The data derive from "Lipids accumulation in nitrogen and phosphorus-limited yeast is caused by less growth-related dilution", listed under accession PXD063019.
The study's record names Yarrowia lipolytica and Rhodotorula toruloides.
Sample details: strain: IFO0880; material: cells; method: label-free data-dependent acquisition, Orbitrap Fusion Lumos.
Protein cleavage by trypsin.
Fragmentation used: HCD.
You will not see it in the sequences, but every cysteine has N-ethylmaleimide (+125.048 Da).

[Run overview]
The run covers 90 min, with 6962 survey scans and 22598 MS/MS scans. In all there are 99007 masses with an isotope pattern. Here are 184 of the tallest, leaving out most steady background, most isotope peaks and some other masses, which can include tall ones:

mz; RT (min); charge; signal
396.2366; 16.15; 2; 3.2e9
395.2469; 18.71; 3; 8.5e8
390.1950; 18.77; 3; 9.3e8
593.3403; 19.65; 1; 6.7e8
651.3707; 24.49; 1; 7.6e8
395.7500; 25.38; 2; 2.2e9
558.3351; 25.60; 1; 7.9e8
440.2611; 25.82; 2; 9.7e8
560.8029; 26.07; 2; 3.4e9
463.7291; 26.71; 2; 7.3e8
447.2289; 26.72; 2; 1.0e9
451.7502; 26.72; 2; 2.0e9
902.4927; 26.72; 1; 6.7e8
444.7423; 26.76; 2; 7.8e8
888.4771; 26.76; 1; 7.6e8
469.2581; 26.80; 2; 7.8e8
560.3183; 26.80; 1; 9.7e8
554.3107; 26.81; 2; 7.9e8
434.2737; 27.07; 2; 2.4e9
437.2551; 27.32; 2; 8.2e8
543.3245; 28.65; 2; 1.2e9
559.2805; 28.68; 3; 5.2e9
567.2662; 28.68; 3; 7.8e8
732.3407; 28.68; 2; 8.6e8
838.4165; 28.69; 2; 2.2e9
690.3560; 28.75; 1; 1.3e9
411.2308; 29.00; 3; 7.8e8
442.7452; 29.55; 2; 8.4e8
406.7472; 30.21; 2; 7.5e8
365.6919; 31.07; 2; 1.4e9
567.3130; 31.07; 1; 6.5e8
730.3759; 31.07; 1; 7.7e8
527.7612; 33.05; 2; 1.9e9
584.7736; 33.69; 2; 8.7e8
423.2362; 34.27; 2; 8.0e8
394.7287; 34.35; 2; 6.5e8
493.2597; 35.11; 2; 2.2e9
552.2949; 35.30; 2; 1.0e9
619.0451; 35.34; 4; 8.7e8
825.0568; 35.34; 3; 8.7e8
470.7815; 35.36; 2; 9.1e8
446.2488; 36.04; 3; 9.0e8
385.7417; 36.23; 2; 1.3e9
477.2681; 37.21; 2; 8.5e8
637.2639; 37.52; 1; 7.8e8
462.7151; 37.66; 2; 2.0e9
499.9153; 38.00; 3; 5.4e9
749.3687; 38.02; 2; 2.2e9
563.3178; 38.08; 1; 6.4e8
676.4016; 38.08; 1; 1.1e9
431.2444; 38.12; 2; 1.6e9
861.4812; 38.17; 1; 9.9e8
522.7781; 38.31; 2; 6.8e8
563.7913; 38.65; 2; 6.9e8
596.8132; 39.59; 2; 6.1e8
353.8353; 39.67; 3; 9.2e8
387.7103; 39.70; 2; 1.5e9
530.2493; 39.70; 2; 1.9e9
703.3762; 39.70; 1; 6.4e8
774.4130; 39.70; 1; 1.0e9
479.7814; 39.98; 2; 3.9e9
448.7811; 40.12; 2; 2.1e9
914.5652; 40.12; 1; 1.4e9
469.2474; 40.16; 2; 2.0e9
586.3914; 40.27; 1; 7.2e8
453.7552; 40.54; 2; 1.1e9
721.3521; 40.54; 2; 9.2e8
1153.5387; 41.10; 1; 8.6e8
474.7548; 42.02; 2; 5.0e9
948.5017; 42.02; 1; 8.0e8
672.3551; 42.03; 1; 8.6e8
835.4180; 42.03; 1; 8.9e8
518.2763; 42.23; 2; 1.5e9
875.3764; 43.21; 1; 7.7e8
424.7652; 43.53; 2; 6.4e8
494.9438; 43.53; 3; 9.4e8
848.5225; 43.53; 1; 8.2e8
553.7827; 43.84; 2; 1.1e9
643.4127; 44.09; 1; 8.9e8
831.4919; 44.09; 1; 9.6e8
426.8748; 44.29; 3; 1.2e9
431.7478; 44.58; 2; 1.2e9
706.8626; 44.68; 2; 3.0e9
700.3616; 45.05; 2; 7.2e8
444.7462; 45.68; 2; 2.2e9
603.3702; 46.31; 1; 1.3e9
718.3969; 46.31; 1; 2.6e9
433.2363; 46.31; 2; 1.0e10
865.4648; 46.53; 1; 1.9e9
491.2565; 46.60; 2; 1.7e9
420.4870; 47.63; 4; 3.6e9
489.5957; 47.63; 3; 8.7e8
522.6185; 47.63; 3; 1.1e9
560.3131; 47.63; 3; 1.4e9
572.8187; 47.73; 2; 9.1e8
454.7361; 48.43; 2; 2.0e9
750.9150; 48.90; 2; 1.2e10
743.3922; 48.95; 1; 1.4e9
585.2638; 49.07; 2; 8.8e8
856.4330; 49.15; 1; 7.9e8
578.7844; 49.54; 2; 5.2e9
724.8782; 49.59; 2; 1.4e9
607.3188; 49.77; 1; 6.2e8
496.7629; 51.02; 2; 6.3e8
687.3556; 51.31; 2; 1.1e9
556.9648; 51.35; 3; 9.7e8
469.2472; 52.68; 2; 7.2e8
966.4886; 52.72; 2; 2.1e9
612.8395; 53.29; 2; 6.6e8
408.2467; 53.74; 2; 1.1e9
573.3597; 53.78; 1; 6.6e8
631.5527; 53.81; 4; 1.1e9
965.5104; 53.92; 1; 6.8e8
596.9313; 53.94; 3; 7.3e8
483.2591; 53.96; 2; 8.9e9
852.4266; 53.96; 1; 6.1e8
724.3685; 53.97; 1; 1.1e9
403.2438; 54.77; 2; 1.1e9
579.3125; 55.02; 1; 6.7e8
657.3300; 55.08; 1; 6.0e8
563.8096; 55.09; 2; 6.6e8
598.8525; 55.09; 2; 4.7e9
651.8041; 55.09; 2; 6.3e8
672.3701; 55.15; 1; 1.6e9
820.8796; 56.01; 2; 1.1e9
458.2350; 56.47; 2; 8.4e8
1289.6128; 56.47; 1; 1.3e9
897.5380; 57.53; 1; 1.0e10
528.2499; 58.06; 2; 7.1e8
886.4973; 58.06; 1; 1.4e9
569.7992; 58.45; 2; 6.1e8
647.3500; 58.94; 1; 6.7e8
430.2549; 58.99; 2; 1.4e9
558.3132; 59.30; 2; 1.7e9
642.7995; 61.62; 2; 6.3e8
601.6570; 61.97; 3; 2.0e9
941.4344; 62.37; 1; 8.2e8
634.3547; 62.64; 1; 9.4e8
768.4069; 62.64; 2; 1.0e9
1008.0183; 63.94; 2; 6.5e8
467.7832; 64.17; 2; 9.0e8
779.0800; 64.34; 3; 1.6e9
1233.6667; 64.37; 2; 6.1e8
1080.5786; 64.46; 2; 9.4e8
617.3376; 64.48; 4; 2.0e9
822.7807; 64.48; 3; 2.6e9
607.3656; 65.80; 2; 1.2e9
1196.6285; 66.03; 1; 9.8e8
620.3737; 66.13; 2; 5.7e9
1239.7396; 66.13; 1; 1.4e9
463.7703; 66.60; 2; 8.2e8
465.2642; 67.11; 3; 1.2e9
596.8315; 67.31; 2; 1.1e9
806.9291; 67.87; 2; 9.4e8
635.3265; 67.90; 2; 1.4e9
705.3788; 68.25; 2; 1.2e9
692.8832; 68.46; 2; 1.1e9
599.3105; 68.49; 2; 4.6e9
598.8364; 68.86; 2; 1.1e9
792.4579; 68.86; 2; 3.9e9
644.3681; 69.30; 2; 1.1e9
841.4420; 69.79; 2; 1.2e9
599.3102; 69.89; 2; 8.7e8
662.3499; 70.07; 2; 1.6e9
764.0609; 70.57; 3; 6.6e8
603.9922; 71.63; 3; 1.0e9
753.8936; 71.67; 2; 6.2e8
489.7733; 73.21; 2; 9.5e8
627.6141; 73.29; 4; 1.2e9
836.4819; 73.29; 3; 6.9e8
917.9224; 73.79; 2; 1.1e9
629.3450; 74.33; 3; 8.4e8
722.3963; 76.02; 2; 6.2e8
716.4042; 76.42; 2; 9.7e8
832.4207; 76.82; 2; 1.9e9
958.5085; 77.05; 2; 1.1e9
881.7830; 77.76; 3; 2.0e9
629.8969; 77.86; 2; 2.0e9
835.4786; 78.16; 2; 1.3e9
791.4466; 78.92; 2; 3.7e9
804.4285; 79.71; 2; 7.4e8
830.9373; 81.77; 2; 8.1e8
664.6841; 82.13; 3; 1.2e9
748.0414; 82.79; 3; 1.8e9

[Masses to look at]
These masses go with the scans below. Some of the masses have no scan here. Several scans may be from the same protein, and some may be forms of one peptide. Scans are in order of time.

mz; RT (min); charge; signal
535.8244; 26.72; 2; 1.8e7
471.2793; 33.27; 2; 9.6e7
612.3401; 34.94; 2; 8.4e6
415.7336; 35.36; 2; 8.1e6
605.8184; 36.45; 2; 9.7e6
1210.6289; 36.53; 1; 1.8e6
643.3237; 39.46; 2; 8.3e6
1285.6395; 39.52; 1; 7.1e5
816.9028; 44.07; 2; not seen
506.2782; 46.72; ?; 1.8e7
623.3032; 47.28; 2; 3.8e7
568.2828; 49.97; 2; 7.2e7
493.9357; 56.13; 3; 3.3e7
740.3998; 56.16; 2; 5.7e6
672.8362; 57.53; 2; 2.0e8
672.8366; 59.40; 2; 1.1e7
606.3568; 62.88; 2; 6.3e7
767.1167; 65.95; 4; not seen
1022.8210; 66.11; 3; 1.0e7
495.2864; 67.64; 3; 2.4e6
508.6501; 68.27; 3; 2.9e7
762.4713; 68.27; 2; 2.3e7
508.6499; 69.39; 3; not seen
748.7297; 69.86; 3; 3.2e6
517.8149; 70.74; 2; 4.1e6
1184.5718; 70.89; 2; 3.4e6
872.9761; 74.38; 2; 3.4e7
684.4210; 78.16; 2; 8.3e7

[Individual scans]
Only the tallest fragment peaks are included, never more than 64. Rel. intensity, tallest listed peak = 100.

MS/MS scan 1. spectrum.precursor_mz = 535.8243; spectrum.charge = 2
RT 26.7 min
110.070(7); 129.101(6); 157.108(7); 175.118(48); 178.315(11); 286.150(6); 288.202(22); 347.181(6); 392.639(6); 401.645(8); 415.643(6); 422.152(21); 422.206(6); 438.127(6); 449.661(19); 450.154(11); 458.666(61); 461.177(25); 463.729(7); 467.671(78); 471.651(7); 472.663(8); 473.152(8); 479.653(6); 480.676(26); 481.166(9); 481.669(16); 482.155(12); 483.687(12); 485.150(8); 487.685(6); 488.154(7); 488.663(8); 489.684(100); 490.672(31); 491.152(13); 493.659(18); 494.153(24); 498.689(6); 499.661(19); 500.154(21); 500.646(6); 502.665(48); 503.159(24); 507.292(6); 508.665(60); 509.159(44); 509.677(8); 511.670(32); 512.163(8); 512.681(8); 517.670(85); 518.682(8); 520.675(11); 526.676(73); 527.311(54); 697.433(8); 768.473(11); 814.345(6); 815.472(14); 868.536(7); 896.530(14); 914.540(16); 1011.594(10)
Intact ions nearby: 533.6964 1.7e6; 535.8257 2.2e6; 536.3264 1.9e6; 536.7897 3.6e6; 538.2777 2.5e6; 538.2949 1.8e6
Peak assignments:
y(1) 175.118
y(8) 815.472
y(9) 914.540
b(7) 697.433
b(8) 768.473
b(9) 896.530
y(1)-H2O 157.108
y(2)-NH3 286.150
a(9) 868.536
prec-NH3++ 527.311
Peptide matches:
1) RVAAISVAQR, probability 90%
Source protein: RNA helicase (RHTO0S_15e03466g, A0A061BD81)

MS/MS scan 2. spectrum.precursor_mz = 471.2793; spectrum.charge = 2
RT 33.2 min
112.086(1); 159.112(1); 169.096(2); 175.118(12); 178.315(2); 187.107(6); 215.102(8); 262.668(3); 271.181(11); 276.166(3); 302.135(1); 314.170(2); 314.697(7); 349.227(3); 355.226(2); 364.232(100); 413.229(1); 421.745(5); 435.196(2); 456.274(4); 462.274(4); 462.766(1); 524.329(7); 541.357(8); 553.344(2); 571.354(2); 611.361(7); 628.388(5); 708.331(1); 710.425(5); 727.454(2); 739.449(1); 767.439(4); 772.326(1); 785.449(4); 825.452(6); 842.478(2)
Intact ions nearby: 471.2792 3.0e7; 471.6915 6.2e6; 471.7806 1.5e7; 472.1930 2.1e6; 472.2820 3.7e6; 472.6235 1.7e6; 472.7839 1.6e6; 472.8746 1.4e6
Peak assignments:
y(1) 175.118
y(4) 541.357
y(4)++ 271.181
y(5) 628.388
y(5)++ 314.697
y(6) 727.454
y(6)++ 364.232
y(7) 842.478
y(7)++ 421.745
b(2) 215.102
b(3) 314.170
b(7) 767.439
y(4)-NH3 524.329
y(4)-NH3++ 262.668
y(5)-NH3 611.361
y(6)-NH3 710.425
y(6)-H2O++ 355.226
y(7)-NH3 825.452
y(7)-NH3++ 413.229
a(2) 187.107
a(7) 739.449
prec-H2O++ 462.274
prec-NH3++ 462.766
internal-DVS 302.135
R-NH3 immonium 112.086
Peptide matches:
1) VDVSPLRR, probability 99%
Source protein: 40S ribosomal protein s5 (Rt10032_c05g2268, A0A511KD00)

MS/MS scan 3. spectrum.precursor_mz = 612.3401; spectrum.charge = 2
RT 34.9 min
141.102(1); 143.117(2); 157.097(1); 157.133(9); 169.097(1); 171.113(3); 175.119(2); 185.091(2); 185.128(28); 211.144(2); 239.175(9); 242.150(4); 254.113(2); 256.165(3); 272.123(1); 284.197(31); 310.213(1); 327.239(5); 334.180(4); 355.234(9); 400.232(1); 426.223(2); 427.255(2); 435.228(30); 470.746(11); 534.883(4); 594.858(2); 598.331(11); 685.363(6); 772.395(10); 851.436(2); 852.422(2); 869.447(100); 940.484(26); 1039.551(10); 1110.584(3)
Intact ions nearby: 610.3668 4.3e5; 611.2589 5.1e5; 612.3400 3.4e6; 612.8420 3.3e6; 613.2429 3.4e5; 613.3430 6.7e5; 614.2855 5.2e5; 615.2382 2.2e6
Peak assignments:
y(1) 175.119
y(4) 400.232
y(6) 598.331
y(7) 685.363
y(8) 772.395
y(9) 869.447
y(9)++ 435.228
y(10) 940.484
y(10)++ 470.746
y(11) 1039.551
y(12) 1110.584
b(2) 185.128
b(3) 284.197
b(4) 355.234
y(7)-H2O++ 334.180
y(9)-H2O 851.436
y(9)-NH3 852.422
y(9)-H2O++ 426.223
a(2) 157.133
a(4) 327.239
internal-AP-CO 141.102
internal-AV-CO 143.117
internal-PS-CO 157.097
internal-AP 169.097
internal-AV 171.113
internal-PS 185.091
internal-AVA 242.150
internal-PSS-H2O 254.113
internal-PSS 272.123
Peptide matches:
1) IAVAPSSPTGPAR, probability 99%
Source protein: Uncharacterized protein (FGENESH: predicted gene_1.507, A0A0K3CBX6)

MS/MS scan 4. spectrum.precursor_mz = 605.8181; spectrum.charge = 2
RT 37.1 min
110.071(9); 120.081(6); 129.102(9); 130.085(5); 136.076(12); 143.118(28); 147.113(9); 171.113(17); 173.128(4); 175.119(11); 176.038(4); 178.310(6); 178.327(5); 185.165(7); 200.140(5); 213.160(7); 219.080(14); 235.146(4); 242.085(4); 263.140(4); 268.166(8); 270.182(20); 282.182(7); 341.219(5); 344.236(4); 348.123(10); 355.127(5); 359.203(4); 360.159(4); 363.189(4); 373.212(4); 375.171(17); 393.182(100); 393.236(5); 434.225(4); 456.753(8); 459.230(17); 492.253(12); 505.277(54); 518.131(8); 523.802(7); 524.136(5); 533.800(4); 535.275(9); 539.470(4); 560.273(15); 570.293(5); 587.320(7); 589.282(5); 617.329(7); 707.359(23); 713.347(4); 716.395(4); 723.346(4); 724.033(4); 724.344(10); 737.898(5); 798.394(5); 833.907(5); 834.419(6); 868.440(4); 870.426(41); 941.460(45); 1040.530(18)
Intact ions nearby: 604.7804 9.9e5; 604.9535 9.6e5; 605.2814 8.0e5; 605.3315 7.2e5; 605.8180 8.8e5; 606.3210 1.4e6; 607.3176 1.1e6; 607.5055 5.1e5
Peak assignments:
y(1) 147.113
y(3) 363.189
y(4) 434.225
y(5) 535.275
y(7) 707.359
y(8) 870.426
y(9) 941.460
y(10) 1040.530
b(2) 171.113
b(3) 270.182
b(4) 341.219
y(1)-H2O 129.102
y(1)-NH3 130.085
y(6)-NH3 589.282
b(6)-H2O 587.320
a(2) 143.118
Y immonium 136.076
Peptide matches:
1) GIVAYTATATDK, probability 99%
Source protein: Fatty acid synthase subunit alpha (FGENESH: predicted gene_1.360, A0A0K3C4G6)

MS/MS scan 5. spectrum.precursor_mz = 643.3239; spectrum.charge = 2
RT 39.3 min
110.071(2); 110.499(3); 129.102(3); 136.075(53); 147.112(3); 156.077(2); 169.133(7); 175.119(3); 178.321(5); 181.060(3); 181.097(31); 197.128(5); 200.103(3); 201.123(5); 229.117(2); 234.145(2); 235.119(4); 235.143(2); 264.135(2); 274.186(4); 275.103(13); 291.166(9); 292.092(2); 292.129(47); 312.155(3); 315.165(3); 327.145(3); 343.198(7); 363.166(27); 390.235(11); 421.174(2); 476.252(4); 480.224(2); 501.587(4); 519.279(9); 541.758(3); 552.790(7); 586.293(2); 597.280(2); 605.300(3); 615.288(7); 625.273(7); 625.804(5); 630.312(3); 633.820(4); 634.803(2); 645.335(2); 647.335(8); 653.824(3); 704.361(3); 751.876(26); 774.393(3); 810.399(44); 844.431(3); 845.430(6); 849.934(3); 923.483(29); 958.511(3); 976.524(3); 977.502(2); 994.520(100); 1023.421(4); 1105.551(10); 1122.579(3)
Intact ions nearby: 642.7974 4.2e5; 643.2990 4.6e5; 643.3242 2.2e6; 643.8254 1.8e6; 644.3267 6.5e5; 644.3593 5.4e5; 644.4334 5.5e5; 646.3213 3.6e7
Peak assignments:
y(1) 147.112
y(2) 234.145
y(3) 291.166
y(4) 390.235
y(5) 519.279
y(6) 647.335
y(7) 810.399
y(8) 923.483
y(9) 994.520
y(10) 1122.579
b(2) 292.129
b(3) 363.166
b(4) 476.252
y(1)-H2O 129.102
y(6)-NH3 630.312
y(6)-H2O++ 315.165
y(9)-NH3 977.502
y(10)-NH3 1105.551
y(10)-H2O++ 552.790
b(2)-NH3 275.103
a(2) 264.135
internal-QA 200.103
internal-EV-CO 201.123
internal-EV 229.117
internal-YQE 421.174
Y immonium 136.075
Peptide matches:
1) YQAIYQEVGSK, probability 99%
Source protein: Fatty acid synthase subunit alpha (FGENESH: predicted gene_1.360, A0A0K3C4G6)

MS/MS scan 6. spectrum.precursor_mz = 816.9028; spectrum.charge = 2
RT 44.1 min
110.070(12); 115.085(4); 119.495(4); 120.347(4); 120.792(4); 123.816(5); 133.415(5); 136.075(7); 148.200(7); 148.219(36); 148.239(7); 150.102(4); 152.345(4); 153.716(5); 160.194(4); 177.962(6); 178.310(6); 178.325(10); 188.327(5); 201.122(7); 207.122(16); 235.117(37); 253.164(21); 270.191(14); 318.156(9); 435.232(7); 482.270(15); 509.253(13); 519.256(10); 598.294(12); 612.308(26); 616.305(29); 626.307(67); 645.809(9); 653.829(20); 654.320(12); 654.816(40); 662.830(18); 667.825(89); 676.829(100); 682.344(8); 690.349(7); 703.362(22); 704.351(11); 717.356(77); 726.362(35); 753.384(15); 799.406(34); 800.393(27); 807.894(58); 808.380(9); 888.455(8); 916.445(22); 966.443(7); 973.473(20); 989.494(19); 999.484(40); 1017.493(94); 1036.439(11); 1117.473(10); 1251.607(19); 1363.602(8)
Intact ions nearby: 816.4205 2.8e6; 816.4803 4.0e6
Peak assignments:
y(4) 519.256
y(5) 616.305
y(6) 717.356
y(12) 1363.602
b(2) 270.191
b(4) 482.270
b(6) 682.344
b(7) 753.384
b(8) 916.445
b(9) 1017.493
b(9)++ 509.253
b(11) 1251.607
b(11)++ 626.307
b(12)++ 676.829
b(13)++ 726.362
y(5)-H2O 598.294
b(2)-NH3 253.164
b(9)-H2O 999.484
b(12)-H2O++ 667.825
a(8) 888.455
a(9) 989.494
prec-H2O++ 807.894
prec-NH3++ 808.380
internal-TV 201.122
internal-PH-CO 207.122
internal-PH 235.117
internal-PHTV 435.232
H immonium 110.070
Y immonium 136.075
Peptide matches:
1) IRPDAEAYTPHTVY, probability 99%
Source protein: Proteophosphoglycan ppg4 (FGENESH: predicted gene_2.508, A0A0K3C9B8)

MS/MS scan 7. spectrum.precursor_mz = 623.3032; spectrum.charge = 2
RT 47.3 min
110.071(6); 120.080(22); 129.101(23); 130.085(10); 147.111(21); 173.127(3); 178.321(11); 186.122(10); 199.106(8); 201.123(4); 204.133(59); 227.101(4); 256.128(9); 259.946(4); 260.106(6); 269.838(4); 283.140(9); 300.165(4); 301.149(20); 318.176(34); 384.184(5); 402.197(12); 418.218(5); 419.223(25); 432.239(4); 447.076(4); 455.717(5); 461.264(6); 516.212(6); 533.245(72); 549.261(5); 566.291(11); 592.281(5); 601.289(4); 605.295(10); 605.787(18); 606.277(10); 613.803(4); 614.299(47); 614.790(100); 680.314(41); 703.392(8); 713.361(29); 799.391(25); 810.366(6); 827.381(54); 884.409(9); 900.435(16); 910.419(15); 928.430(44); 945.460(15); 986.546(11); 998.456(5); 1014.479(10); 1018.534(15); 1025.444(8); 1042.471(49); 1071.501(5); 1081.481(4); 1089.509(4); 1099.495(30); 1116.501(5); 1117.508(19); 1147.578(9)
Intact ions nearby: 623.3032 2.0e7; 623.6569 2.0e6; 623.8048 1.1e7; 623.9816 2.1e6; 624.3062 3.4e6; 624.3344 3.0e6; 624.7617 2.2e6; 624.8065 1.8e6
Peak assignments:
y(1) 147.111
y(2) 204.133
y(3) 318.176
y(4) 419.223
y(5) 566.291
y(6) 713.361
y(9) 1089.509
b(3) 418.218
b(4) 533.245
b(5) 680.314
b(6) 827.381
b(7) 928.430
b(8) 1042.471
b(9) 1099.495
y(1)-H2O 129.101
y(1)-NH3 130.085
y(2)-H2O 186.122
y(3)-H2O 300.165
y(3)-NH3 301.149
y(4)-NH3 402.197
y(5)-NH3 549.261
b(4)-NH3 516.212
b(7)-H2O 910.419
b(7)-H2O++ 455.717
b(8)-NH3 1025.444
b(9)-H2O 1081.481
a(6) 799.391
a(7) 900.435
a(8) 1014.479
a(9) 1071.501
prec-H2O++ 614.299
prec-NH3++ 614.790
F immonium 120.080
Peptide matches:
1) RFNDFFTNGK, probability 99%
Source protein: Fatty acid synthase subunit alpha (FGENESH: predicted gene_1.360, A0A0K3C4G6)

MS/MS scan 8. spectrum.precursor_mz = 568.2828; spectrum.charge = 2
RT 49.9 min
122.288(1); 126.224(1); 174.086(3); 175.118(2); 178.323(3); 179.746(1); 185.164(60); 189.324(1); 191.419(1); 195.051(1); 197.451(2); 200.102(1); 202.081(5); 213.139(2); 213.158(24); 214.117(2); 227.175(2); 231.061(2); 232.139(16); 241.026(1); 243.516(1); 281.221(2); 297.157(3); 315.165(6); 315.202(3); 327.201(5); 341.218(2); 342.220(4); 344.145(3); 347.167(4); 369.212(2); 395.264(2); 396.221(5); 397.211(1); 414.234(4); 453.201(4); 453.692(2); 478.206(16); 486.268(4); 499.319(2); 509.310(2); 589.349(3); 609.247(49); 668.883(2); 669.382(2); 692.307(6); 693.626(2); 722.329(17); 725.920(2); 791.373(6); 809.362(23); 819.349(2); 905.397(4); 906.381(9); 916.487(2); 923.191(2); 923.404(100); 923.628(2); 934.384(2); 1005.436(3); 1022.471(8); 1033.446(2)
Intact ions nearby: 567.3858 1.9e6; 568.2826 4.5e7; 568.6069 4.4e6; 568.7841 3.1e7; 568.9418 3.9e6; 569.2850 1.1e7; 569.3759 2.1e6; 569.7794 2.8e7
Peak assignments:
y(1) 175.118
y(2) 232.139
y(3) 347.167
y(4) 478.206
y(5) 609.247
y(6) 722.329
y(7) 809.362
y(8) 923.404
y(9) 1022.471
b(2) 213.158
b(3) 327.201
b(4) 414.234
y(8)-H2O 905.397
y(8)-NH3 906.381
y(8)-H2O++ 453.201
y(8)-NH3++ 453.692
y(9)-NH3 1005.436
b(4)-H2O 396.221
b(4)-NH3 397.211
b(5)-H2O 509.310
a(2) 185.164
internal-NS-CO 174.086
internal-NS 202.081
internal-VN 214.117
internal-NSL-H2O 297.157
internal-NSL 315.165
Peptide matches:
1) LVNSLMMN[Deamidated]GR, probability 99%
Source protein: 40S ribosomal protein s5 (Rt10032_c05g2268, A0A511KD00)

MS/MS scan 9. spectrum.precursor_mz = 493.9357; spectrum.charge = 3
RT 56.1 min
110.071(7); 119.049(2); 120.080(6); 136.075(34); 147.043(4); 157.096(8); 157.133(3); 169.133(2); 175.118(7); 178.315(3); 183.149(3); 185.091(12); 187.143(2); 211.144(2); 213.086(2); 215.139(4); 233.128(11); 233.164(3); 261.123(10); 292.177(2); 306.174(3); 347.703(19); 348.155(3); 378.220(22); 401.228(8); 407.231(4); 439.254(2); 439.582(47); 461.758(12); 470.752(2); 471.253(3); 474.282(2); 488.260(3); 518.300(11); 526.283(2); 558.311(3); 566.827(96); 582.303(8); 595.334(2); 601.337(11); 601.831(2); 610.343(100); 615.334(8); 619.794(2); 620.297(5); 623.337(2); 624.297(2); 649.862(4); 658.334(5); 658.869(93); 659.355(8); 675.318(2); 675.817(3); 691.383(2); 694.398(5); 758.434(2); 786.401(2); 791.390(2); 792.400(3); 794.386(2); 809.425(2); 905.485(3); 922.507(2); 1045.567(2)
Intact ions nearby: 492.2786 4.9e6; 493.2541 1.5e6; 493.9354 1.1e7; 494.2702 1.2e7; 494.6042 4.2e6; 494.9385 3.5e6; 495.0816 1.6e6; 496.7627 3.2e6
Peak assignments:
y(1) 175.118
y(4) 595.334
y(5) 694.398
y(5)++ 347.703
y(6) 809.425
y(7) 922.507
y(7)++ 461.758
y(8)++ 518.300
y(9)++ 566.827
y(9)+++ 378.220
y(10)++ 610.343
y(10)+++ 407.231
y(11)++ 658.869
y(11)+++ 439.582
b(2) 261.123
b(3) 348.155
b(7) 786.401
y(6)-NH3 792.400
y(7)-NH3 905.485
y(9)-NH3++ 558.311
y(10)-H2O++ 601.337
y(10)-NH3++ 601.831
y(11)-H2O++ 649.862
a(2) 233.128
prec-NH3+++ 488.260
internal-PS-CO 157.096
internal-PI-CO 183.149
internal-PS 185.091
internal-PI 211.144
internal-PILD 439.254
internal-PSPILD 623.337
Y immonium 136.075
Peptide matches:
1) YPSPILDVTYRR, probability 99%
Source protein: Fatty acid synthase subunit alpha (FGENESH: predicted gene_1.360, A0A0K3C4G6)

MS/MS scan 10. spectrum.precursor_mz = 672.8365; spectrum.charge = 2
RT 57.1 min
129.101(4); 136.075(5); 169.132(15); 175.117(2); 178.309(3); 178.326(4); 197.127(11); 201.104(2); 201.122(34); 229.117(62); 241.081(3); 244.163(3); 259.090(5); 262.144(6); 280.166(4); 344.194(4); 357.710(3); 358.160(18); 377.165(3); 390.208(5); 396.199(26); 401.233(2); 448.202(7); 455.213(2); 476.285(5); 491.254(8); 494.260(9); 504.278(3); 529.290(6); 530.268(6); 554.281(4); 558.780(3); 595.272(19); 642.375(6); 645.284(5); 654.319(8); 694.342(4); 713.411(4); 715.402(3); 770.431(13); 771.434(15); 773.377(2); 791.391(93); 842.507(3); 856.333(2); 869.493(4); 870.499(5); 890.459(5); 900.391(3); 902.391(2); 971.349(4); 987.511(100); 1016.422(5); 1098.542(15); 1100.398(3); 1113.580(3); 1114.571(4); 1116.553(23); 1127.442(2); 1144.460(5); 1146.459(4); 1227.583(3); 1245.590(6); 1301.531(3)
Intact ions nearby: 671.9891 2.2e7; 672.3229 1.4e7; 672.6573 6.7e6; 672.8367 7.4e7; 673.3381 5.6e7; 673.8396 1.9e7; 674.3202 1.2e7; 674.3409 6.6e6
Peak assignments:
y(3) 377.165
y(4) 448.202
y(5) 595.272
y(6) 694.342
y(7) 791.391
y(7)++ 396.199
y(8) 890.459
y(9) 987.511
y(9)++ 494.260
y(10) 1116.553
y(10)++ 558.780
y(11) 1245.590
b(2) 229.117
b(3) 358.160
b(4) 455.213
b(5) 554.281
y(1)-H2O 129.101
y(7)-H2O 773.377
y(10)-H2O 1098.542
y(11)-H2O 1227.583
a(2) 201.122
internal-PV-CO 169.132
internal-PV 197.127
internal-EE-H2O 241.081
internal-EE 259.090
internal-PVF 344.194
internal-PVFADD 645.284
Peptide matches:
1) VEEPVPVFADDK, probability 99%
Source protein: BY PROTMAP: gi|342320803|gb|EGU12742.1| Proteophosphoglycan ppg4 [Rhodotorula glutinis ATCC 204091] (FGENESH: predicted gene_17.33, A0A0K3CNY4)

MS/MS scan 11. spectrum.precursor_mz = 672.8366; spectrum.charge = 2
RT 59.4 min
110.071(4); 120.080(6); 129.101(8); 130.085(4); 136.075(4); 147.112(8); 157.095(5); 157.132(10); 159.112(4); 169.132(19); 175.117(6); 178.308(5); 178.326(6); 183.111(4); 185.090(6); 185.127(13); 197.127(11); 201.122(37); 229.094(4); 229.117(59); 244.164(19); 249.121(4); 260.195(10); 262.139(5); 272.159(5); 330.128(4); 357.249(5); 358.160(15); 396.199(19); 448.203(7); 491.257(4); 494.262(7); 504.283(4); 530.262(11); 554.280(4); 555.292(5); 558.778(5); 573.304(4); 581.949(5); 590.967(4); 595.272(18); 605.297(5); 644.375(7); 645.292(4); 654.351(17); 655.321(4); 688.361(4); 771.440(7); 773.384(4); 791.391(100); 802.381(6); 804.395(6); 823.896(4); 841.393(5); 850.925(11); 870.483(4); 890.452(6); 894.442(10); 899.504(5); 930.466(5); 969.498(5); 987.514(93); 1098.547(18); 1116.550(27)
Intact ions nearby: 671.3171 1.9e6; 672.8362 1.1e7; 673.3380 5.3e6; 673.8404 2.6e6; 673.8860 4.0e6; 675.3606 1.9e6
Same precursor as scan 10, but 2 min later. The peaks in common include that scan's y(5), y(7), y(7)++, y(8), y(9), y(9)++, y(10) and y(10)++.
Peak assignments:
y(1) 147.112
y(2) 262.139
y(4) 448.203
y(5) 595.272
y(7) 791.391
y(7)++ 396.199
y(8) 890.452
y(9) 987.514
y(9)++ 494.262
y(10) 1116.550
y(10)++ 558.778
b(2) 229.117
b(3) 358.160
b(5) 554.280
y(1)-H2O 129.101
y(1)-NH3 130.085
y(7)-H2O 773.384
y(9)-H2O 969.498
y(10)-H2O 1098.547
a(2) 201.122
internal-PV-CO 169.132
internal-PV 197.127
internal-PVFAD 530.262
F immonium 120.080
Peptide matches:
1) VEEPVPVFADDK, probability 99%
Source protein: BY PROTMAP: gi|342320803|gb|EGU12742.1| Proteophosphoglycan ppg4 [Rhodotorula glutinis ATCC 204091] (FGENESH: predicted gene_17.33, A0A0K3CNY4)

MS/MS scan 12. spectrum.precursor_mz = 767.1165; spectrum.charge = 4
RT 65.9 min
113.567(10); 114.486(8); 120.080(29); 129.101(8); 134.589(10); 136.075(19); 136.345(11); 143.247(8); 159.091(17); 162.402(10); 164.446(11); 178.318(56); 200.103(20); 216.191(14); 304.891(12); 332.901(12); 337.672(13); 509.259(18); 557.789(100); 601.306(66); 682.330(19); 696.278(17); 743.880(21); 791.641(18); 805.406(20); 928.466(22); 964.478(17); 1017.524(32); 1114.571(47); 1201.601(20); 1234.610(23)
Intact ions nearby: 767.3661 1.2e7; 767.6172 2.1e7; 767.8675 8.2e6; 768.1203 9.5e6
Peak assignments:
y(9) 1017.524
y(9)++ 509.259
y(10) 1114.571
y(10)++ 557.789
y(11) 1201.601
y(11)++ 601.306
y(13)++ 743.880
y(21)+++ 805.406
y(25)+++ 964.478
F immonium 120.080
W immonium 159.091
Peptide matches:
1) SSFESNPFRDPSLDWVSPPSSSIHHPR, probability 60%
2) something else, probability 40%
Source protein: BY PROTMAP: gi|342318924|gb|EGU10880.1| Proteophosphoglycan ppg4 [Rhodotorula glutinis ATCC 204091] (FGENESH: predicted gene_15.235, A0A0K3CQ17), if the peptide is right

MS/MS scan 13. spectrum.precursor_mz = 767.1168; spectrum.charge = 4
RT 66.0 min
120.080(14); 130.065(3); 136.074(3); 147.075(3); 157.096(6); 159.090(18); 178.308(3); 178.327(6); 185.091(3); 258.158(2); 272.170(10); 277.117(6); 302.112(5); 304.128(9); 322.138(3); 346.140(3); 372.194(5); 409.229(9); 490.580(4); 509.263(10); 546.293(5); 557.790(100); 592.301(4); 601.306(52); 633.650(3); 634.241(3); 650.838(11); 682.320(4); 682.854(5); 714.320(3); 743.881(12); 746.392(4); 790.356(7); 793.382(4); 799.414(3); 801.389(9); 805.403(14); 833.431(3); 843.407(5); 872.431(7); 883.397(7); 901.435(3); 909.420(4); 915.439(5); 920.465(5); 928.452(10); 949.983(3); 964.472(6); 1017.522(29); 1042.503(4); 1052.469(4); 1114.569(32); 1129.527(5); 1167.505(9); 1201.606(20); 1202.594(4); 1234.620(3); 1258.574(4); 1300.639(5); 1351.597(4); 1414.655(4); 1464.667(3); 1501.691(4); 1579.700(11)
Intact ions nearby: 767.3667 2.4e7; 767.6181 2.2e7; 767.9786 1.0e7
Peak assignments:
y(2) 272.170
y(3) 409.229
y(4) 546.293
y(6) 746.392
y(7) 833.431
y(8) 920.465
y(9) 1017.522
y(9)++ 509.263
y(10) 1114.569
y(10)++ 557.790
y(10)+++ 372.194
y(11) 1201.606
y(11)++ 601.306
y(12)++ 650.838
y(13)++ 743.881
y(14)++ 801.389
y(16)++ 901.435
y(17)++ 949.983
y(17)+++ 633.650
y(21)+++ 805.403
y(22)+++ 843.407
y(23)+++ 872.431
y(24)+++ 915.439
y(25)+++ 964.472
b(3) 322.138
b(9) 1052.469
b(10) 1167.505
b(12) 1351.597
b(13) 1464.667
b(14) 1579.700
b(14)++ 790.356
b(15)++ 883.397
y(11)-H2O++ 592.301
b(3)-H2O 304.128
b(6)-H2O 634.241
a(2) 147.075
internal-PS-CO 157.096
internal-PS 185.091
internal-FE 277.117
internal-DW 302.112
F immonium 120.080
W immonium 159.090
Peptide matches:
1) SSFESNPFRDPSLDWVSPPSSSIHHPR, probability 99%
Source protein: BY PROTMAP: gi|342318924|gb|EGU10880.1| Proteophosphoglycan ppg4 [Rhodotorula glutinis ATCC 204091] (FGENESH: predicted gene_15.235, A0A0K3CQ17)

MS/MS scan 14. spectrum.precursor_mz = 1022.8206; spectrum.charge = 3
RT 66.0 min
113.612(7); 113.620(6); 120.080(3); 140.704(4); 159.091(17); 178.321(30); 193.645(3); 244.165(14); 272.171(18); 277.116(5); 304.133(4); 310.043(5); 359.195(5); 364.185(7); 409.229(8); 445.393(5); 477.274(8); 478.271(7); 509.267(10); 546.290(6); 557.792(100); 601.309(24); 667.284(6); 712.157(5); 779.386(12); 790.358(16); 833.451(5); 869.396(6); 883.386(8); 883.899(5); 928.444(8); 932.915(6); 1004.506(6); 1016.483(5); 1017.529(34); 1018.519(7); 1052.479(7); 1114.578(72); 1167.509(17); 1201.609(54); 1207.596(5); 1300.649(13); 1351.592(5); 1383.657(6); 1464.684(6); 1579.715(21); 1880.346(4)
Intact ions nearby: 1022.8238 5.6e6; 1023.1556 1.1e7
Peak assignments:
y(2) 272.171
y(3) 409.229
y(4) 546.290
y(7) 833.451
y(9) 1017.529
y(9)++ 509.267
y(10) 1114.578
y(10)++ 557.792
y(11) 1201.609
y(11)++ 601.309
y(21)++ 1207.596
b(9) 1052.479
b(10) 1167.509
b(12) 1351.592
b(13) 1464.684
b(14) 1579.715
b(14)++ 790.358
b(15)++ 883.386
b(16)++ 932.915
b(3)-H2O 304.133
b(12)-H2O++ 667.284
prec-H2O+++ 1016.483
F immonium 120.080
W immonium 159.091
Peptide matches:
1) SSFESNPFRDPSLDWVSPPSSSIHHPR selected as M+1, probability 99%
Source protein: BY PROTMAP: gi|342318924|gb|EGU10880.1| Proteophosphoglycan ppg4 [Rhodotorula glutinis ATCC 204091] (FGENESH: predicted gene_15.235, A0A0K3CQ17)

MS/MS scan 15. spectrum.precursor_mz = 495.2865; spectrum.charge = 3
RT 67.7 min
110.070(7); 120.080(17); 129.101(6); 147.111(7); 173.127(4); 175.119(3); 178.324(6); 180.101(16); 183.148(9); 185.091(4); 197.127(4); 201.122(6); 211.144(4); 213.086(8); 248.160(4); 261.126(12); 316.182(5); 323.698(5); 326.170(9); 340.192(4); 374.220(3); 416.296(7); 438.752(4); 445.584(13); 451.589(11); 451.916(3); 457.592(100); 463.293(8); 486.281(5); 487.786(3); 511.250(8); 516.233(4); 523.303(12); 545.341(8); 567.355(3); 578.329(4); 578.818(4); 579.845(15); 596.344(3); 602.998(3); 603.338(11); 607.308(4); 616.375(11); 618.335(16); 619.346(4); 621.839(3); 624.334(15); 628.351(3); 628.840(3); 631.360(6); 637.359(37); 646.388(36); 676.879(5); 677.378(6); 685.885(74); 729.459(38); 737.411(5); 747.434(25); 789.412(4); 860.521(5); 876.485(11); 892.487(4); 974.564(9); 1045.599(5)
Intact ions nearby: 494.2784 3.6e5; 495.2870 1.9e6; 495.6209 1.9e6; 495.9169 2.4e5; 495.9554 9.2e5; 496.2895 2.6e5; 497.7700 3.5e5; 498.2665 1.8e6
Peak assignments:
y(1) 147.111
y(3) 416.296
y(4) 545.341
y(5) 646.388
y(5)++ 323.698
y(6) 747.434
y(6)++ 374.220
y(7) 860.521
y(8) 974.564
y(8)++ 487.786
y(9) 1045.599
y(9)++ 523.303
y(10)++ 579.845
y(11)++ 637.359
y(12)++ 685.885
y(12)+++ 457.592
b(2) 211.144
b(3) 326.170
b(6) 624.334
y(1)-H2O 129.101
y(11)-H2O++ 628.351
y(11)-NH3++ 628.840
y(12)-H2O++ 676.879
y(12)-NH3++ 677.378
b(6)-NH3 607.308
a(2) 183.148
a(6) 596.344
internal-PD-CO 185.091
internal-PD 213.086
internal-PDLAN 511.250
Peptide matches:
1) LPDLANLTTEIRK, probability 99%
Source protein: Fatty acid synthase subunit alpha (FGENESH: predicted gene_1.360, A0A0K3C4G6)

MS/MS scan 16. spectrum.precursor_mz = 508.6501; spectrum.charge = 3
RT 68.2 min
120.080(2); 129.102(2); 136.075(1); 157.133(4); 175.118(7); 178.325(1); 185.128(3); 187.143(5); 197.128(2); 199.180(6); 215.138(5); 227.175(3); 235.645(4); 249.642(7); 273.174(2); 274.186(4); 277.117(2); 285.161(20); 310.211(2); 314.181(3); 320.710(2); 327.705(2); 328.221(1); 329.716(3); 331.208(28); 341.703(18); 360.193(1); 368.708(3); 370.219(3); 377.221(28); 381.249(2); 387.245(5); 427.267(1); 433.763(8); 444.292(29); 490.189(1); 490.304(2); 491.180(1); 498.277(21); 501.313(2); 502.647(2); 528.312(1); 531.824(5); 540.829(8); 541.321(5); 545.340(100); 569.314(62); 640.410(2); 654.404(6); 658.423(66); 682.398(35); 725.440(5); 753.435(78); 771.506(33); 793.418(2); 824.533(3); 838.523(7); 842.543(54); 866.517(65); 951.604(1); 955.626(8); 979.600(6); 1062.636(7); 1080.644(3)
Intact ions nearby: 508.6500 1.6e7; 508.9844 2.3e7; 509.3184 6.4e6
Peak assignments:
y(1) 175.118
y(2) 274.186
y(3) 331.208
y(4) 444.292
y(5) 545.340
y(5)++ 273.174
y(6) 658.423
y(6)++ 329.716
y(7) 771.506
y(8) 842.543
y(9) 955.626
b(3) 370.219
b(4) 498.277
b(4)++ 249.642
b(5) 569.314
b(5)++ 285.161
b(6) 682.398
b(6)++ 341.703
b(7) 753.435
b(7)++ 377.221
b(8) 866.517
b(8)++ 433.763
b(9) 979.600
b(9)++ 490.304
b(10) 1080.644
b(10)++ 540.829
y(3)-NH3 314.181
y(4)-NH3 427.267
y(5)-NH3 528.312
y(6)-H2O 640.410
y(6)-H2O++ 320.710
y(8)-H2O 824.533
b(2)-NH3++ 120.080
b(7)-NH3++ 368.708
b(10)-H2O 1062.636
b(10)-H2O++ 531.824
a(5) 541.321
a(6) 654.404
a(7) 725.440
a(8) 838.523
a(9) 951.604
prec-H2O+++ 502.647
internal-AI-CO 157.133
internal-AI 185.128
internal-IT-CO 187.143
internal-IT-H2O 197.128
internal-LI-CO 199.180
internal-IT 215.138
internal-LI 227.175
internal-LIT-H2O 310.211
internal-LIT 328.221
Peptide matches:
1) RVNQAIALITIGVR, probability 99%
Source protein: 40S ribosomal protein s5 (Rt10032_c05g2268, A0A511KD00)

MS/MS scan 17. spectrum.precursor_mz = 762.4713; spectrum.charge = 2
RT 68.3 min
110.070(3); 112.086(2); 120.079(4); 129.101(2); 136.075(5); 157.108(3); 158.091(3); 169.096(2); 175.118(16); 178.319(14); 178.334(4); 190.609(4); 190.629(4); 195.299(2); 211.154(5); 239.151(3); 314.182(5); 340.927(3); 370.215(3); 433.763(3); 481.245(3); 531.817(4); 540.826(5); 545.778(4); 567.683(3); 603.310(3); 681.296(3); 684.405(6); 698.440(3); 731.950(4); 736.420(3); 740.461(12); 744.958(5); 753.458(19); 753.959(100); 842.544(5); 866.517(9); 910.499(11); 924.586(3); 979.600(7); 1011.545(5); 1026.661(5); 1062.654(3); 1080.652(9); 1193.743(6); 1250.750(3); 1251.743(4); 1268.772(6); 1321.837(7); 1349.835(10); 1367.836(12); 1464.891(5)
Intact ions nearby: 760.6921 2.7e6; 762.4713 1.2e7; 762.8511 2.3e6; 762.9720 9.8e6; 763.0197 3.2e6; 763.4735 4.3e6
The same neutral mass as scan 16, in a different charge state and at about the same time. Shared peaks include scan 16's b(3), b(8), b(8)++, b(9), b(10), b(10)++, y(1) and y(8).
Peak assignments:
y(1) 175.118
y(8) 842.544
y(10) 1026.661
y(12) 1268.772
y(13) 1367.836
b(3) 370.215
b(8) 866.517
b(8)++ 433.763
b(9) 979.600
b(10) 1080.652
b(10)++ 540.826
b(11) 1193.743
b(12) 1250.750
b(13) 1349.835
y(1)-H2O 157.108
y(1)-NH3 158.091
y(3)-NH3 314.182
y(12)-NH3 1251.743
b(2)-NH3 239.151
b(4)-NH3 481.245
b(7)-NH3 736.420
b(10)-H2O 1062.654
b(10)-H2O++ 531.817
prec-H2O++ 753.458
prec-NH3++ 753.959
R-NH3 immonium 112.086
Peptide matches:
1) RVNQAIALITIGVR, probability 99%
Source protein: 40S ribosomal protein s5 (Rt10032_c05g2268, A0A511KD00)

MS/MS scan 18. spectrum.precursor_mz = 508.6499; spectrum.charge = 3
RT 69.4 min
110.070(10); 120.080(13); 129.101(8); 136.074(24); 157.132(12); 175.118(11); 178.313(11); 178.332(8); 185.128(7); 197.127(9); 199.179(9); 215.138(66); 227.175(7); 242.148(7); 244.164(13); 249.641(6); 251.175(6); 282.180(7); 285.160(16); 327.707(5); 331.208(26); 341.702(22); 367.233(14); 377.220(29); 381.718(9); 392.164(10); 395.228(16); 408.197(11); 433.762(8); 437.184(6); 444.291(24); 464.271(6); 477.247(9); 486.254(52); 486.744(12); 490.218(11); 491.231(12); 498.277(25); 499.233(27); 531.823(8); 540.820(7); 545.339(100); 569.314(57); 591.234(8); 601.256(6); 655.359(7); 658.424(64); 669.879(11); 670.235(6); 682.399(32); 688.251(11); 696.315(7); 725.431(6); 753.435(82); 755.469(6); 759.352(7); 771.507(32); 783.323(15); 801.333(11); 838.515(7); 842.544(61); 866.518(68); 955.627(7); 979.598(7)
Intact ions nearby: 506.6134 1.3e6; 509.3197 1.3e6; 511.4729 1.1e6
The same neutral mass as scan 17, at another charge. The peaks in common include scan 17's b(8), b(8)++, b(9), y(1) and y(8).
Peak assignments:
y(1) 175.118
y(3) 331.208
y(4) 444.291
y(5) 545.339
y(6) 658.424
y(7) 771.507
y(8) 842.544
y(9) 955.627
b(4) 498.277
b(4)++ 249.641
b(5) 569.314
b(5)++ 285.160
b(6) 682.399
b(6)++ 341.702
b(7) 753.435
b(7)++ 377.220
b(8) 866.518
b(8)++ 433.762
b(9) 979.598
b(2)-NH3++ 120.080
b(10)-H2O++ 531.823
internal-AI-CO 157.132
internal-AI 185.128
internal-IT-H2O 197.127
internal-LI-CO 199.179
internal-IT 215.138
internal-LI 227.175
Peptide matches:
1) RVNQAIALITIGVR, probability 99%
Source protein: 40S ribosomal protein s5 (Rt10032_c05g2268, A0A511KD00)

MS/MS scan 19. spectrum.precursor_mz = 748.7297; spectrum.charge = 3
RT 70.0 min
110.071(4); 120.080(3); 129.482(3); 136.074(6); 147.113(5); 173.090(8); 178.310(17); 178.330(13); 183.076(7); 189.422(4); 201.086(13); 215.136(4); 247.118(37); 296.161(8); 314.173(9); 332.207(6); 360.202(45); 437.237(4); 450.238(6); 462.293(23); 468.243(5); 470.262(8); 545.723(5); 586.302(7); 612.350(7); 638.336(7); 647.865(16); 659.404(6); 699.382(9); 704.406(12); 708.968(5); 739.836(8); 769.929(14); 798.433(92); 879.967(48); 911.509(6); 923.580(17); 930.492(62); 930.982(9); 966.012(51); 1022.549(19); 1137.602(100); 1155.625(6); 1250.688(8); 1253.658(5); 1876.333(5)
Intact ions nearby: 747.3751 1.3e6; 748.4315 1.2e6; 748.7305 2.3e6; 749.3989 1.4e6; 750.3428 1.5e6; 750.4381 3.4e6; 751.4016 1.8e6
Peak assignments:
y(8) 923.580
y(8)++ 462.293
y(11)++ 612.350
y(12)++ 647.865
y(13)++ 704.406
y(14)++ 769.929
y(15)++ 798.433
y(16)++ 879.967
y(17)++ 930.492
y(18)++ 966.012
y(19)++ 1022.549
b(2) 201.086
b(3) 314.173
b(2)-H2O 183.076
b(3)-H2O 296.161
b(5)-H2O 468.243
a(2) 173.090
Y immonium 136.074
Peptide matches:
1) EALATYGMLAGQDPTIAPLRR, probability 99%
Source protein: Fatty acid synthase subunit alpha (FGENESH: predicted gene_1.360, A0A0K3C4G6)

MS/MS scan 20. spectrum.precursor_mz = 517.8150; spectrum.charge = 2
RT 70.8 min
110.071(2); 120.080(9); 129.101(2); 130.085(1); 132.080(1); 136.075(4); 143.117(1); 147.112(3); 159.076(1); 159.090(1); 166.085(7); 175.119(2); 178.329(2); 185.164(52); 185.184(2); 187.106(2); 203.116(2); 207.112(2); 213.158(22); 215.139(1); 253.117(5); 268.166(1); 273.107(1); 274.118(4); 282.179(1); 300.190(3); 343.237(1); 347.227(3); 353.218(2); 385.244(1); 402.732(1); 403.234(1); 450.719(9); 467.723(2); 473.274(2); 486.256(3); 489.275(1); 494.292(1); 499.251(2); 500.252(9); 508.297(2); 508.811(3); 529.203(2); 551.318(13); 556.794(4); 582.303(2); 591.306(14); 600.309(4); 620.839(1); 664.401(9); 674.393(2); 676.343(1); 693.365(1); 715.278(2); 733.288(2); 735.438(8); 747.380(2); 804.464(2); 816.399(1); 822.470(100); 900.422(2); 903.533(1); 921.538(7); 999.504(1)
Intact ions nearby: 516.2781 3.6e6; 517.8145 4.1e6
Peak assignments:
y(1) 147.112
y(3) 347.227
y(4) 494.292
y(5) 551.318
y(6) 664.401
y(7) 735.438
y(8) 822.470
y(9) 921.538
b(2) 213.158
b(3) 300.190
y(1)-H2O 129.101
y(1)-NH3 130.085
y(8)-H2O 804.464
y(8)-H2O++ 402.732
y(9)-H2O 903.533
b(3)-H2O 282.179
b(4)-H2O 353.218
a(2) 185.164
prec-H2O++ 508.811
internal-SA 159.076
internal-VS 187.106
F immonium 120.080
Peptide matches:
1) LVSALGFSLK, probability 99%
Source protein: Ribosomal RNA-processing protein 8 (FGENESH: predicted gene_6.414, A0A0K3CK78)

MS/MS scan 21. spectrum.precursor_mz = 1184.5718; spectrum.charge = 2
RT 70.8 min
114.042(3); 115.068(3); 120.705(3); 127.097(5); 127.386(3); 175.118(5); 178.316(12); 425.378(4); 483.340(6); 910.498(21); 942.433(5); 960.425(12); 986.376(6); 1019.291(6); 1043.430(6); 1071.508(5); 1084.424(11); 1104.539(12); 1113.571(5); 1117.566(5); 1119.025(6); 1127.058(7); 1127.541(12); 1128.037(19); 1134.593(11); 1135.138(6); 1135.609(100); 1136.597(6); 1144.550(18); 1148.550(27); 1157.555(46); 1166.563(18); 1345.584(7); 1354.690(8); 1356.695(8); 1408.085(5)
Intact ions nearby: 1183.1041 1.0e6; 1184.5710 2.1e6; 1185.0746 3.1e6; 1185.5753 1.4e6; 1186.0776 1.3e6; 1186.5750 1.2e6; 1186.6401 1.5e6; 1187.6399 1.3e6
Peak assignments: none made
Peptide matches: unidentified

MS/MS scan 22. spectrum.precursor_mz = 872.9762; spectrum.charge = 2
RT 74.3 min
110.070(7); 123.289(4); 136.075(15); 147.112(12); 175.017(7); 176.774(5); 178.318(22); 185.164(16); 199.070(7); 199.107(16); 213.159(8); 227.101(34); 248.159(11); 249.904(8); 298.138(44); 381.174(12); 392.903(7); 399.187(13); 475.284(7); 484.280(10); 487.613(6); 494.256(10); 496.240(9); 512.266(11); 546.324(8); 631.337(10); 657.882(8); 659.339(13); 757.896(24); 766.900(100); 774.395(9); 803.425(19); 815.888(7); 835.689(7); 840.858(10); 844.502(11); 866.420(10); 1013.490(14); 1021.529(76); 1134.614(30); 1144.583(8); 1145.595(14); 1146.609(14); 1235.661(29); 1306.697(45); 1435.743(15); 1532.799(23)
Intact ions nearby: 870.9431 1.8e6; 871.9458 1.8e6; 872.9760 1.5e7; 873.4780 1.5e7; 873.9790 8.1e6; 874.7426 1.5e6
Peak assignments:
y(1) 147.112
y(2) 248.159
y(4) 475.284
y(5) 546.324
y(7) 803.425
y(9) 1021.529
y(10) 1134.614
y(11) 1235.661
y(12) 1306.697
y(13) 1435.743
y(14) 1532.799
y(14)++ 766.900
b(2) 213.159
y(14)-H2O++ 757.896
a(2) 185.164
internal-PE-CO 199.107
internal-PE 227.101
internal-PEA 298.138
internal-PEAT 399.187
internal-PEATLF 659.339
Peptide matches:
1) VLPEATLFAEQANLTK, probability 99%
Source protein: BY PROTMAP: gi|342319140|gb|EGU11091.1| putative Clathrin-coated vesicle protein [Rhodotorula glutinis ATCC 204091] (FGENESH: predicted gene_3.5, A0A0K3C9Z6)

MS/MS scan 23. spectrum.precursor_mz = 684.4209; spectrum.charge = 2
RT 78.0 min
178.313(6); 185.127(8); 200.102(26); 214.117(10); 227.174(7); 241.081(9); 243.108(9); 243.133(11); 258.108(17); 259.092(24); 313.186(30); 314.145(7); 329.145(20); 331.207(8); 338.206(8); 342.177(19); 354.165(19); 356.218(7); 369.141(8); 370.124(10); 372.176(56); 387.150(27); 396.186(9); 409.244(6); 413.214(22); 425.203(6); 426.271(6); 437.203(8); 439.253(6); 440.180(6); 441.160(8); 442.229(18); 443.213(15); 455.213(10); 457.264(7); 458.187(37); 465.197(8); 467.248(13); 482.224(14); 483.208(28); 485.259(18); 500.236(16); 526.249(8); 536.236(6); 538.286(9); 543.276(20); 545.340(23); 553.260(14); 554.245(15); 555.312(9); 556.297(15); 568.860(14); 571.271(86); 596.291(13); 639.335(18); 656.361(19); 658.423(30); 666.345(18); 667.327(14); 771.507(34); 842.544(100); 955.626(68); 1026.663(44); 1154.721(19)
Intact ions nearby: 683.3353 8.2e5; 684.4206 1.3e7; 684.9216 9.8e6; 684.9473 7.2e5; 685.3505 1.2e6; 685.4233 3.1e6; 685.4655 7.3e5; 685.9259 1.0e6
Compared with scan 18, the neutral mass is about 156.10 Da lighter. Shared peaks include scan 18's y(3), y(5), y(6), y(7), y(8) and y(9). Shifted by that mass: that scan's b(4) to 342.177 (b(3) here), b(5) to 413.214 (b(4) here).
Peak assignments:
y(3) 331.207
y(5) 545.340
y(6) 658.423
y(7) 771.507
y(8) 842.544
y(9) 955.626
y(10) 1026.663
y(11) 1154.721
b(2) 214.117
b(3) 342.177
b(4) 413.214
y(11)-H2O++ 568.860
b(4)-NH3 396.186
internal-QAI 313.186
internal-NQA 314.145
Peptide matches:
1) VNQAIALITIGVR, probability 99%
Source protein: 40S ribosomal protein s5 (Rt10032_c05g2268, A0A511KD00)

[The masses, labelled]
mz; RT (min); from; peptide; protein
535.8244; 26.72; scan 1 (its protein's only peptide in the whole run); RVAAISVAQR; RNA helicase (A0A061BD81) (rests on one peptide)
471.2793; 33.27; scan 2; VDVSPLRR; 40S ribosomal protein s5 (A0A511KD00)
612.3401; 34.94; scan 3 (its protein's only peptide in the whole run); IAVAPSSPTGPAR; Uncharacterized protein (A0A0K3CBX6) (rests on one peptide)
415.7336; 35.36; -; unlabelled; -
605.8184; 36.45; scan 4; GIVAYTATATDK; Fatty acid synthase subunit alpha (A0A0K3C4G6)
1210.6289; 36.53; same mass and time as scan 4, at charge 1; GIVAYTATATDK; Fatty acid synthase subunit alpha (A0A0K3C4G6)
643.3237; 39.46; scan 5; YQAIYQEVGSK; Fatty acid synthase subunit alpha (A0A0K3C4G6)
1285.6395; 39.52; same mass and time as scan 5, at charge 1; YQAIYQEVGSK; Fatty acid synthase subunit alpha (A0A0K3C4G6)
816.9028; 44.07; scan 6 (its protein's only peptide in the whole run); IRPDAEAYTPHTVY; Proteophosphoglycan ppg4 (A0A0K3C9B8) (rests on one peptide)
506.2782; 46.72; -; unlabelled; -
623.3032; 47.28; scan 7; RFNDFFTNGK; Fatty acid synthase subunit alpha (A0A0K3C4G6)
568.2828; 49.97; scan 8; LVNSLMMN[Deamidated]GR; 40S ribosomal protein s5 (A0A511KD00)
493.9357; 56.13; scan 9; YPSPILDVTYRR; Fatty acid synthase subunit alpha (A0A0K3C4G6)
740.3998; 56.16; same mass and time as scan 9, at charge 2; YPSPILDVTYRR; Fatty acid synthase subunit alpha (A0A0K3C4G6)
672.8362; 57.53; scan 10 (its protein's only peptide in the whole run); VEEPVPVFADDK; BY PROTMAP: gi|342320803|gb|EGU12742.1| Proteophosphoglycan ppg4 [Rhodotorula glutinis ATCC 204091] (A0A0K3CNY4) (rests on one peptide)
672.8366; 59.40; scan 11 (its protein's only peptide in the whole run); VEEPVPVFADDK; BY PROTMAP: gi|342320803|gb|EGU12742.1| Proteophosphoglycan ppg4 [Rhodotorula glutinis ATCC 204091] (A0A0K3CNY4) (rests on one peptide)
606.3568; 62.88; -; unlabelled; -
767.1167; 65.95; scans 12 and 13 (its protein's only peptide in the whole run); SSFESNPFRDPSLDWVSPPSSSIHHPR; BY PROTMAP: gi|342318924|gb|EGU10880.1| Proteophosphoglycan ppg4 [Rhodotorula glutinis ATCC 204091] (A0A0K3CQ17) (rests on one peptide)
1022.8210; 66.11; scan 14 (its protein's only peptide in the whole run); SSFESNPFRDPSLDWVSPPSSSIHHPR selected as M+1; BY PROTMAP: gi|342318924|gb|EGU10880.1| Proteophosphoglycan ppg4 [Rhodotorula glutinis ATCC 204091] (A0A0K3CQ17) (rests on one peptide)
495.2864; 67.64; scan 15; LPDLANLTTEIRK; Fatty acid synthase subunit alpha (A0A0K3C4G6)
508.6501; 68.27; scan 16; RVNQAIALITIGVR; 40S ribosomal protein s5 (A0A511KD00)
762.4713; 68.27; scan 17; RVNQAIALITIGVR; 40S ribosomal protein s5 (A0A511KD00)
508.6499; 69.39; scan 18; RVNQAIALITIGVR; 40S ribosomal protein s5 (A0A511KD00)
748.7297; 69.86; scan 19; EALATYGMLAGQDPTIAPLRR; Fatty acid synthase subunit alpha (A0A0K3C4G6)
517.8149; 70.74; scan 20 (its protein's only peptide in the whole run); LVSALGFSLK; Ribosomal RNA-processing protein 8 (A0A0K3CK78) (rests on one peptide)
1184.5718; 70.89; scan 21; unlabelled; -
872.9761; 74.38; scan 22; VLPEATLFAEQANLTK; BY PROTMAP: gi|342319140|gb|EGU11091.1| putative Clathrin-coated vesicle protein [Rhodotorula glutinis ATCC 204091] (A0A0K3C9Z6)
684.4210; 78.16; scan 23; VNQAIALITIGVR; 40S ribosomal protein s5 (A0A511KD00)

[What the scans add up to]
- Scans 2, 8, 16, 17, 18 and 23: 4 peptides of 40S ribosomal protein s5 (Rt10032_c05g2268, A0A511KD00). These scans cover residues 99-108 and 166-186 of its 231 residues.
- Scans 4, 5, 7, 9, 15 and 19: 6 peptides of Fatty acid synthase subunit alpha (FGENESH: predicted gene_1.360, A0A0K3C4G6). These scans cover residues 1773-1783, 1986-1998, 2453-2464, 2487-2498, 2554-2574 and 2737-2746 of its 2928 residues.